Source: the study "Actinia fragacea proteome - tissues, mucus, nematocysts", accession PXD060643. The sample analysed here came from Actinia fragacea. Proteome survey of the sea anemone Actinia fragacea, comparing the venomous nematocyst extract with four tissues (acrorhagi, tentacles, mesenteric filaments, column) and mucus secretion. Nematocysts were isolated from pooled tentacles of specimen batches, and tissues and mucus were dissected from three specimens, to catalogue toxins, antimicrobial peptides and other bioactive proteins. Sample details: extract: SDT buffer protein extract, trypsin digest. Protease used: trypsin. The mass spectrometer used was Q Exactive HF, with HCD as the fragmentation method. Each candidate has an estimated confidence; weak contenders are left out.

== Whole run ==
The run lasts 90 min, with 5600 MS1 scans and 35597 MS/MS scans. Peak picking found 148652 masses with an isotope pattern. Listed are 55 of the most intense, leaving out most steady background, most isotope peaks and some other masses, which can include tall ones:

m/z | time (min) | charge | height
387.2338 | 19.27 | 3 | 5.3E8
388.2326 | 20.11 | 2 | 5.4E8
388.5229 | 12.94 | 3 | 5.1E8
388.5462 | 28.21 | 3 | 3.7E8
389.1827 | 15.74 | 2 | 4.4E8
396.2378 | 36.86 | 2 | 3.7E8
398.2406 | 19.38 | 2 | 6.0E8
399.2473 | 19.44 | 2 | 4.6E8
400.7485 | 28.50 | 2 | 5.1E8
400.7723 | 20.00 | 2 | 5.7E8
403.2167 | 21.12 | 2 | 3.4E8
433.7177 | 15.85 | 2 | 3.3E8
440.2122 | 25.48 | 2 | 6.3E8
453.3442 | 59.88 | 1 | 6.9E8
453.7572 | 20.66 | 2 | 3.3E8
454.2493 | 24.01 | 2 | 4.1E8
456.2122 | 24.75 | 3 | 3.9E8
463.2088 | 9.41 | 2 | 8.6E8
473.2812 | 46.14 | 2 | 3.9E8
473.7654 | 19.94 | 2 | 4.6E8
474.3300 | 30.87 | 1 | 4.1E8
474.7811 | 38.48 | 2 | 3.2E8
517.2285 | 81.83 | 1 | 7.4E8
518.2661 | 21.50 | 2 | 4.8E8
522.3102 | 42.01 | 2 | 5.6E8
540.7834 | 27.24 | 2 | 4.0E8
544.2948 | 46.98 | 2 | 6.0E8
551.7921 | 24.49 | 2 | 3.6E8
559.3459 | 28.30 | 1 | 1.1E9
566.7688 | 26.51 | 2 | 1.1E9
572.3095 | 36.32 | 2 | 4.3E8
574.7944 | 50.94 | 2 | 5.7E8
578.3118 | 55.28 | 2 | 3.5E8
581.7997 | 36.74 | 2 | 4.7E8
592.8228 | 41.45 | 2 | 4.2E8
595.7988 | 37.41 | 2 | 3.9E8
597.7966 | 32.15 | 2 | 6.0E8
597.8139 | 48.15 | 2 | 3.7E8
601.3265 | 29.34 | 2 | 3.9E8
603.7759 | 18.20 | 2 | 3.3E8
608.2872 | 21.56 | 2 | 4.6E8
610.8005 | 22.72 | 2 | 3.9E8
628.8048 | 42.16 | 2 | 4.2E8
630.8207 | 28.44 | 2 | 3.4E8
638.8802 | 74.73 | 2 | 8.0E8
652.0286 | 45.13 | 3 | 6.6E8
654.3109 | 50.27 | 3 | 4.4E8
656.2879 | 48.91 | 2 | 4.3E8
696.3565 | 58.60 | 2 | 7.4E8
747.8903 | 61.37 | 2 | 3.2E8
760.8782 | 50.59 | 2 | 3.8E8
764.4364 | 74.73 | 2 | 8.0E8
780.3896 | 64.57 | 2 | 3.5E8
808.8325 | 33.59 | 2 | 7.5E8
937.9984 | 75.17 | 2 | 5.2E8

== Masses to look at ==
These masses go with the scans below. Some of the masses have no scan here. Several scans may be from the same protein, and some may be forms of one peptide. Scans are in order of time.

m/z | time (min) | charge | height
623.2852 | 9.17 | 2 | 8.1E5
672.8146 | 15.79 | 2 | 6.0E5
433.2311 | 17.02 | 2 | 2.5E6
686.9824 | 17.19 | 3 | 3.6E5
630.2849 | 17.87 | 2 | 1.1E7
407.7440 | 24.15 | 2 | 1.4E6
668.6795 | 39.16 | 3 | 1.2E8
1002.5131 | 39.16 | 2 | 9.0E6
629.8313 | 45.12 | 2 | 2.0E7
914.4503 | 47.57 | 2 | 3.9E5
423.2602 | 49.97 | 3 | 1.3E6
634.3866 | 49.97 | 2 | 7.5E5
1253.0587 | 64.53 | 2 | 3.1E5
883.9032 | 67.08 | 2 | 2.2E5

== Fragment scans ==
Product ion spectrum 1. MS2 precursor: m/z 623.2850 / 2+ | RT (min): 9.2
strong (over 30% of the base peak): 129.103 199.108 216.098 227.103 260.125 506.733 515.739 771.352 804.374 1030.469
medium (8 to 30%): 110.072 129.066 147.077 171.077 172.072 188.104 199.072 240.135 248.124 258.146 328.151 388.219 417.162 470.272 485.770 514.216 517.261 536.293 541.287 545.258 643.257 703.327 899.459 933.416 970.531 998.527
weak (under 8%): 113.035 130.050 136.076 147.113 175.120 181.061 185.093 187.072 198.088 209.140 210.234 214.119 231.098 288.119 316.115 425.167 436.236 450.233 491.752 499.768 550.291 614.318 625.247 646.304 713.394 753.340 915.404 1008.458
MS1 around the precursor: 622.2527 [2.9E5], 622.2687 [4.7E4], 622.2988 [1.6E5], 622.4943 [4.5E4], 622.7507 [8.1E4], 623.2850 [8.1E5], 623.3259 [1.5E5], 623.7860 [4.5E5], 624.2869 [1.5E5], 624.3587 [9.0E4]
Peak assignments:
ion	m/z
int PS	185.093
int GE	187.072
a2	188.104
b2-H2O	198.088
b2-NH3	199.072
int PE-CO	199.108
b2	216.098
int PE	227.103
int ET	231.098
int EK-H2O	240.135
int EK	258.146
y3	260.125
int ETG	288.119
int GEE	316.115
int PET	328.151
y4	388.219
int ETGE	417.162
b4-NH3	425.167
y10-H2O^2	506.733
int PETGE	514.216
y10^2	515.739
y5	517.261
int PETGEE	643.257
y6	646.304
y7	703.327
y8	804.374
y9-H2O	915.404
y9	933.416
y10	1030.469
First choice: TNPETGEEKPSG (0.99)
Protein: Eukaryotic translation initiation factor 4H (LOC116308082, A0A6P8J947, Actinia tenebrosa)

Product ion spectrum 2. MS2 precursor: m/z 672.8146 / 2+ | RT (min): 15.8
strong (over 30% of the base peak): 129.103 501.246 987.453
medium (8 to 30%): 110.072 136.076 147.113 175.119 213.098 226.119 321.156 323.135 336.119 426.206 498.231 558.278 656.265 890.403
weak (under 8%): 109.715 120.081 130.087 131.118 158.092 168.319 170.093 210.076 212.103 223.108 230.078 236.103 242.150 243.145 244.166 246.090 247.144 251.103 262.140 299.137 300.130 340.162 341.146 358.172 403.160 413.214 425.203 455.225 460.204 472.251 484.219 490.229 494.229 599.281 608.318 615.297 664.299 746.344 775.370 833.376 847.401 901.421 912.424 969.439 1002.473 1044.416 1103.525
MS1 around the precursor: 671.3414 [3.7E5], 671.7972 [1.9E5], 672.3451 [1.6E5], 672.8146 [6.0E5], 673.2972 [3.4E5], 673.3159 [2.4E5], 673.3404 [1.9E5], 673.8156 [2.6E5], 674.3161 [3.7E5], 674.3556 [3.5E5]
Peak assignments:
ion	m/z
Imm-H	110.072
Imm-F	120.081
y2	213.098
b2	230.078
y3	300.130
b3-H2O	340.162
b3-NH3	341.146
b3	358.172
b4	455.225
int PGSFT	490.229
y10^2	494.229
y5	498.231
y11^2	558.278
b6	599.281
y12^2	615.297
precursor-NH3^2	664.299
b7	746.344
y8	833.376
b8	847.401
y9	890.403
y10-H2O	969.439
y10	987.453
First choice: DNKPGSFTPTSHG (0.99)
Protein: Uncharacterized protein LOC116294986 (LOC116294986, A0A6P8HTI4, Actinia tenebrosa)

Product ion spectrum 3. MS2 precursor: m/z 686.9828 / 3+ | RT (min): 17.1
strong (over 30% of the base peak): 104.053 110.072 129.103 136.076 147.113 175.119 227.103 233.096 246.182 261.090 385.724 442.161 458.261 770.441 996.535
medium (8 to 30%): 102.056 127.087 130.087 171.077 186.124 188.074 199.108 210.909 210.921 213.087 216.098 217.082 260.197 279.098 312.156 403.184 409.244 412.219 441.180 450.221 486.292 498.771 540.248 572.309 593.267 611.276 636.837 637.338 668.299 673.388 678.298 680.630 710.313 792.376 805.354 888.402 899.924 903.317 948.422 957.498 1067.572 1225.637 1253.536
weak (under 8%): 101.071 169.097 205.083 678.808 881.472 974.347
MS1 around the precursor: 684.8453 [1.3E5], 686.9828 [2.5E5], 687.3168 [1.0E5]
Peak assignments:
ion	m/z
Imm-E	102.056
Imm-M	104.053
y1-H2O	129.103
y1-NH3	130.087
y1	147.113
a2	233.096
b2	261.090
y7^2	385.724
y9^2	498.771
y6	673.388
y7	770.441
y15^2	792.376
y8-H2O	881.472
y17^2	899.924
b8-H2O	903.317
b9-H2O	974.347
y9	996.535
y10	1067.572
y12	1225.637
First choice: METNNDESAAPEPPKETAK (0.90)
Protein: Heterogeneous nuclear ribonucleoprotein U-like protein 1 (LOC116303734, A0A6P8IS67, Actinia tenebrosa)

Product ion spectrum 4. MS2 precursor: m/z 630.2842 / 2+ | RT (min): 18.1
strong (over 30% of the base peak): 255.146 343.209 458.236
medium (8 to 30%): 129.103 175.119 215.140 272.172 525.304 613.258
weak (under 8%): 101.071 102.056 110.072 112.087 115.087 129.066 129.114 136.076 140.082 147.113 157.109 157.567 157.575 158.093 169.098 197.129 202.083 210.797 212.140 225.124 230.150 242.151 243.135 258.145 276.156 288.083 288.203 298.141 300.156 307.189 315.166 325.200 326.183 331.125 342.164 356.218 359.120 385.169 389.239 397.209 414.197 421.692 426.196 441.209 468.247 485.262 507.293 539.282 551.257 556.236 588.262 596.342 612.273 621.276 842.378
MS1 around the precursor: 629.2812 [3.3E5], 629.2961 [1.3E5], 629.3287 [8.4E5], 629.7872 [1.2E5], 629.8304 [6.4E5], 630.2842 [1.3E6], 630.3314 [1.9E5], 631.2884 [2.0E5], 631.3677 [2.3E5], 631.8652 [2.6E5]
Peak assignments: none
First choice: no confident match

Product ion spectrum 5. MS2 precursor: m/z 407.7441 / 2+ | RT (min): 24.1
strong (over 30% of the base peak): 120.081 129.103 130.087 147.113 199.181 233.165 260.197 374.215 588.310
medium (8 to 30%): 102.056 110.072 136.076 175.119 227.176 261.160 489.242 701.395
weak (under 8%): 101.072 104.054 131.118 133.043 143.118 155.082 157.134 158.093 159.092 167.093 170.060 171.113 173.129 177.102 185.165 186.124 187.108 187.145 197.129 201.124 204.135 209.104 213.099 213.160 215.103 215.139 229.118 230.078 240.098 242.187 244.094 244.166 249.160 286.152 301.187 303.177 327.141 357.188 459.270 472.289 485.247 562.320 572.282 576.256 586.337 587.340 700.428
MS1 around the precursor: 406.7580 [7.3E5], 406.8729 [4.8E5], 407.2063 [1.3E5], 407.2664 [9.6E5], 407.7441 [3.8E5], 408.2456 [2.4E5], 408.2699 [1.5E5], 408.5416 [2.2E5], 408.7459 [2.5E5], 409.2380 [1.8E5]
Peak assignments:
ion	m/z
y1-NH3	158.093
y1	175.119
a2	199.181
b2	227.176
int DAG	244.094
y3-NH3	286.152
y3	303.177
y4-NH3	357.188
y4	374.215
y5	489.242
y6	588.310
y7	701.395
First choice: LLVDAGAR (0.95)
Protein: Protein phosphatase 1 regulatory subunit 12B (LOC116303719, A0A6P8IQ19, Actinia tenebrosa)

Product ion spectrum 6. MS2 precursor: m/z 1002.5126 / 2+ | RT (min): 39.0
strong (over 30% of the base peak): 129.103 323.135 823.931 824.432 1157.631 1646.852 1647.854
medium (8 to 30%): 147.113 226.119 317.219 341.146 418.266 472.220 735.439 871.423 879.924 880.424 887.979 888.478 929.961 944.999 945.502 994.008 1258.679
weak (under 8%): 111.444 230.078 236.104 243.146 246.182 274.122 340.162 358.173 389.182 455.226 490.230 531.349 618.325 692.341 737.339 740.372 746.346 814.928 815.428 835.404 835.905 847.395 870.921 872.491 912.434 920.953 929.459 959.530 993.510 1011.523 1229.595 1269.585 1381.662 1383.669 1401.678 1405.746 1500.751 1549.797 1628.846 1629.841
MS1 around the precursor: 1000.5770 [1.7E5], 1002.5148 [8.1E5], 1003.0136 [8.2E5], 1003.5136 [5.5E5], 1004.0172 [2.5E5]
Relative to scan 2, this peptide measures about 659.40 Da heavier. Recurring here: scan 2's b2, b3, b4, b7 and b8. Shifted by that mass: scan 2's y2 to 872.491 (y8 here), y3 to 959.530 (y9 here), y5 to 1157.631 (y11 here), y9 to 1549.797 (y15 here), y10 to 1646.852 (y16 here).
Peak assignments:
ion	m/z
y1-H2O	129.103
y1	147.113
b2	230.078
int NK	243.146
y2	246.182
y3	317.219
b3-H2O	340.162
b3-NH3	341.146
b3	358.173
int PGSF	389.182
y4	418.266
b4	455.226
int PGSFT	490.230
y5	531.349
y7	735.439
b14^2	737.339
b7	746.346
y16-H2O^2	814.928
y16-H2O^2 isotope	815.428
y16^2	823.931
y16^2 isotope	824.432
b16-H2O^2	835.404
b16-H2O^2 isotope	835.905
b8	847.395
b17-H2O^2	870.921
b17-H2O^2 isotope	871.423
y8	872.491
b17^2	879.924
b17^2 isotope	880.424
y17^2	887.979
y17^2 isotope	888.478
b18-NH3^2	920.953
b18^2	929.459
b18^2 isotope	929.961
y18^2	944.999
y18^2 isotope	945.502
y9	959.530
precursor-H2O^2	993.510
precursor-NH3^2	994.008
y11	1157.631
y12	1258.679
b12	1269.585
y13	1405.746
y15	1549.797
y16-H2O	1628.846
y16-H2O isotope	1629.841
y16	1646.852
y16 isotope	1647.854
First choice: DNKPGSFTPTSHGFLTAVK (0.99)
Protein: Uncharacterized protein LOC116294986 (LOC116294986, A0A6P8HTI4, Actinia tenebrosa)

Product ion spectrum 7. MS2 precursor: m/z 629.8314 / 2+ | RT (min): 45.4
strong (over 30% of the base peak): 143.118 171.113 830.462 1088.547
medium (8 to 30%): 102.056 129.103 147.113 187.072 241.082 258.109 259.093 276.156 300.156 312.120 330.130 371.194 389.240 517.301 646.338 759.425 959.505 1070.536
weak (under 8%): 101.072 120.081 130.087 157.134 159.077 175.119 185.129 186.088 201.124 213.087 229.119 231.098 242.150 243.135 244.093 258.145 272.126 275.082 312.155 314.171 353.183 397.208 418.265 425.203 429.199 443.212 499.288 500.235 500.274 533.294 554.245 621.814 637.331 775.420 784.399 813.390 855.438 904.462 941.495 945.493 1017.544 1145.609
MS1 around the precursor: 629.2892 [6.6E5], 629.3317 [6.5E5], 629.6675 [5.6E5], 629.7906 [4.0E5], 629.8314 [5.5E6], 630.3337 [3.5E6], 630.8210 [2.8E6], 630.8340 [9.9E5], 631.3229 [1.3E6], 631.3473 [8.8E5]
Peak assignments: none
First choice: no peptide assigned

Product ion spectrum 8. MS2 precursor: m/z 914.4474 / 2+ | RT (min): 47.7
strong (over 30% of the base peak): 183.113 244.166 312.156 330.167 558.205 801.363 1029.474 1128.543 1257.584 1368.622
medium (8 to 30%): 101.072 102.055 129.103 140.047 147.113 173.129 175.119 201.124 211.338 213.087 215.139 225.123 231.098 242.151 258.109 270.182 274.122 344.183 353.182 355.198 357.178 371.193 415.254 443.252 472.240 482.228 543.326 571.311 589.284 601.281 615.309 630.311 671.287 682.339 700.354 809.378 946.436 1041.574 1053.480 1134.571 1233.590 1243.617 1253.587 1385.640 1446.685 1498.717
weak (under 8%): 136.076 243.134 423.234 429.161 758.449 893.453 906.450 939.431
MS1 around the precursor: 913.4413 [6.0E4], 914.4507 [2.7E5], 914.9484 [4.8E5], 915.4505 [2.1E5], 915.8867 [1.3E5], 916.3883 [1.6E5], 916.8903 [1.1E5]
Peak assignments:
ion	m/z
Imm-Q	101.072
Imm-E	102.055
y1-H2O	129.103
y1	147.113
a2	173.129
b2-H2O	183.113
b2	201.124
int PD	213.087
int EL-CO	215.139
int EL-H2O	225.123
int TE	231.098
int LQ	242.151
int EL	243.134
y2	244.166
int QE	258.109
b3-H2O	312.156
b3	330.167
int TEL	344.183
int ELQ-H2O	353.182
y3-H2O	355.198
int QEV	357.178
int ELQ	371.193
a4	415.254
int PDSE	429.161
b4	443.252
int TELQ	472.240
int PDSEE	558.205
b5	571.311
y5	589.284
b6-H2O	682.339
b6	700.354
y7	801.363
y9	1029.474
y10	1128.543
y11	1257.584
y12-NH3	1368.622
y12	1385.640
y13	1498.717
First choice: VTELQEVDLPDSEEPK (0.99)
Protein: Heterogeneous nuclear ribonucleoprotein U-like protein 1 (LOC116303734, A0A6P8IS67, Actinia tenebrosa)

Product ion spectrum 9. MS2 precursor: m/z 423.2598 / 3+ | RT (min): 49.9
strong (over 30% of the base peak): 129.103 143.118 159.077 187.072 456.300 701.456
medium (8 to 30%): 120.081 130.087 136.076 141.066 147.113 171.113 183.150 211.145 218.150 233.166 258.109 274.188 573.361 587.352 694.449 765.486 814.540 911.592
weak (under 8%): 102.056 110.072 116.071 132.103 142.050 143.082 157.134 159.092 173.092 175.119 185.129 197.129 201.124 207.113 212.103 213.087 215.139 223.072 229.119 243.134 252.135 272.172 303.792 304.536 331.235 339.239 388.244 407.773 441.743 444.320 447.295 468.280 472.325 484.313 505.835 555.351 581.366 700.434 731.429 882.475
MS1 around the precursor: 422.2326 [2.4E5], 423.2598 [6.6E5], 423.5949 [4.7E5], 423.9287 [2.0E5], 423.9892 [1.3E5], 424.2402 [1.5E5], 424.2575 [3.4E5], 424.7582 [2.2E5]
Peak assignments:
ion	m/z
Imm-E	102.056
y1-H2O	129.103
y1-NH3	130.087
int AA	143.082
int AV-CO	143.118
y1	147.113
int LA-CO	157.134
a2	159.077
int AV	171.113
int PL-CO	183.150
int LA	185.129
b2	187.072
int VP	197.129
y2-NH3	201.124
int PL	211.145
int EL-CO	215.139
y2	218.150
int EL	243.134
b3	258.109
y3	331.235
int PLK	339.239
y7^2	407.773
y4	444.320
y8-H2O^2	447.295
y8^2	456.300
int PLKE	468.280
int LKEL	484.313
y9^2	505.835
y5-H2O	555.351
y5	573.361
int PLKEL	581.366
int PLKELL	694.449
y6	701.456
y7	814.540
y8	911.592
First choice: DAAVPLKELLAK (0.99)
Protein: protein-serine/threonine phosphatase (LOC116293605, A0A6P8HKL3, Actinia tenebrosa)

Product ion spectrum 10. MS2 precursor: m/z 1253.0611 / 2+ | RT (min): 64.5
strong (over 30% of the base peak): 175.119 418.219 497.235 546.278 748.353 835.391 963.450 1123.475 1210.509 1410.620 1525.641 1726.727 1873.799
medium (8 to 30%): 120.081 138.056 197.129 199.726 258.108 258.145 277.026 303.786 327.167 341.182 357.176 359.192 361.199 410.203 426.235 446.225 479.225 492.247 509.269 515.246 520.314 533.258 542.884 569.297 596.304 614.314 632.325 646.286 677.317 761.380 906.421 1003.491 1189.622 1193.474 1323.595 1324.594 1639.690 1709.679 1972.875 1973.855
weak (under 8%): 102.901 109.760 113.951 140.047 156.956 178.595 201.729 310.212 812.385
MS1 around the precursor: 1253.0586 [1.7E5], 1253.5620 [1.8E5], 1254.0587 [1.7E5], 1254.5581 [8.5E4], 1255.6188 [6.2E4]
Peak assignments:
ion	m/z
Imm-F	120.081
y1	175.119
b3	258.145
b4-H2O	341.182
b4	359.192
y2	361.199
y3	418.219
b5	446.225
b6-H2O	515.246
b6	533.258
y4	546.278
b7-H2O	614.314
b7	632.325
y5	677.317
y6	748.353
b8-H2O	761.380
y7	835.391
y8	906.421
y9	963.450
y10	1123.475
y11-NH3	1193.474
y11	1210.509
y12	1323.595
y12 isotope	1324.594
y13	1410.620
y14	1525.641
y15	1639.690
y16-NH3	1709.679
y16	1726.727
y17	1873.799
y18	1972.875
First choice: TGVTSSVFSNDSLSC[Carbamidomethyl]GASAMQGWR (0.99)
Protein: protein-serine/threonine phosphatase (LOC116293605, A0A6P8HKL3, Actinia tenebrosa)

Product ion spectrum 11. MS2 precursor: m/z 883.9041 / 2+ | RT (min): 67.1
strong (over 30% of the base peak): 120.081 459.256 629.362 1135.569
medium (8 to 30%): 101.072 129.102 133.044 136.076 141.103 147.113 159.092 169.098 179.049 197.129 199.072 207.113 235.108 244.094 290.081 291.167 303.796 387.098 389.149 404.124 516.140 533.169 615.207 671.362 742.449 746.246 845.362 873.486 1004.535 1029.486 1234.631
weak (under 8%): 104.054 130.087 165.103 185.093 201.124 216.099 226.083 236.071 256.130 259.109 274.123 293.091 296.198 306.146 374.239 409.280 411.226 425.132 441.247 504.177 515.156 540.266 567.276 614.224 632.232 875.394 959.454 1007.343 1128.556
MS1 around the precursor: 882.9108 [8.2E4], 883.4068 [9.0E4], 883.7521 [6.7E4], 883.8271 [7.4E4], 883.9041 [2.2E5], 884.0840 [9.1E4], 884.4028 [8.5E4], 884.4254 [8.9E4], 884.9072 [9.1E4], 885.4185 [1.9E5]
Peak assignments:
ion	m/z
a1	101.072
Imm-M	104.054
y1-H2O	129.102
y1-NH3	130.087
Imm-C(cam)	133.044
int PA-CO	141.103
y1	147.113
int PA	169.098
a2	216.099
b2-H2O	226.083
b2	244.094
int PAS	256.130
int C[Carbamidomethyl]E	290.081
y3	291.167
b3-NH3	387.098
int C[Carbamidomethyl]EV	389.149
b3	404.124
y5-H2O	441.247
y5	459.256
int DC[Carbamidomethyl]EV	504.177
b4-H2O	515.156
b4-NH3	516.140
b4	533.169
b5-H2O	614.224
b5-NH3	615.207
y7	629.362
b5	632.232
y8	742.449
b6-NH3	746.246
y9	873.486
precursor-NH3^2	875.394
y10	1004.535
b8-H2O	1007.343
y11	1135.569
y12	1234.631
First choice: QDC[Carbamidomethyl]EVMMMIGLPASGK (0.99)
Protein: Heterogeneous nuclear ribonucleoprotein U-like protein 1 (LOC116303734, A0A6P8IS67, Actinia tenebrosa)

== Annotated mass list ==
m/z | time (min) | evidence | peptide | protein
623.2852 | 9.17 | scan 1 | TNPETGEEKPSG | Eukaryotic translation initiation factor 4H (A0A6P8J947)
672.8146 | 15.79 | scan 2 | DNKPGSFTPTSHG | Uncharacterized protein LOC116294986 (A0A6P8HTI4)
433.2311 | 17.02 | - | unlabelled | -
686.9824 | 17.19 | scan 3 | METNNDESAAPEPPKETAK | Heterogeneous nuclear ribonucleoprotein U-like protein 1 (A0A6P8IS67)
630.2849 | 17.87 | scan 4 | unlabelled | -
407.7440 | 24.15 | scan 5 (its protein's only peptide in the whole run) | LLVDAGAR | Protein phosphatase 1 regulatory subunit 12B (A0A6P8IQ19) (rests on one peptide)
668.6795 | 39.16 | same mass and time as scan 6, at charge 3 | DNKPGSFTPTSHGFLTAVK | Uncharacterized protein LOC116294986 (A0A6P8HTI4)
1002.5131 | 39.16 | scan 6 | DNKPGSFTPTSHGFLTAVK | Uncharacterized protein LOC116294986 (A0A6P8HTI4)
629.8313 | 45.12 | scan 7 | unlabelled | -
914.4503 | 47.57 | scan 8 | VTELQEVDLPDSEEPK | Heterogeneous nuclear ribonucleoprotein U-like protein 1 (A0A6P8IS67)
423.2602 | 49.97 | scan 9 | DAAVPLKELLAK | protein-serine/threonine phosphatase (A0A6P8HKL3)
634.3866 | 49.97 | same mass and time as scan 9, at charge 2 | DAAVPLKELLAK | protein-serine/threonine phosphatase (A0A6P8HKL3)
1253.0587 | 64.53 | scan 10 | TGVTSSVFSNDSLSC[Carbamidomethyl]GASAMQGWR | protein-serine/threonine phosphatase (A0A6P8HKL3)
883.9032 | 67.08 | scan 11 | QDC[Carbamidomethyl]EVMMMIGLPASGK | Heterogeneous nuclear ribonucleoprotein U-like protein 1 (A0A6P8IS67)

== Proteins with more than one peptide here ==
- Scans 2 and 6: 2 peptides of Uncharacterized protein LOC116294986 (LOC116294986, A0A6P8HTI4, Actinia tenebrosa). These scans cover residues 44-62 of its 187 residues.
- Scans 3, 8 and 11: 3 peptides of Heterogeneous nuclear ribonucleoprotein U-like protein 1 (LOC116303734, A0A6P8IS67, Actinia tenebrosa). These scans cover residues 121-139, 264-279 and 417-432 of its 842 residues.
- Scans 9 and 10: 2 peptides of protein-serine/threonine phosphatase (LOC116293605, A0A6P8HKL3, Actinia tenebrosa). These scans cover residues 10-33 and 134-145 of its 501 residues.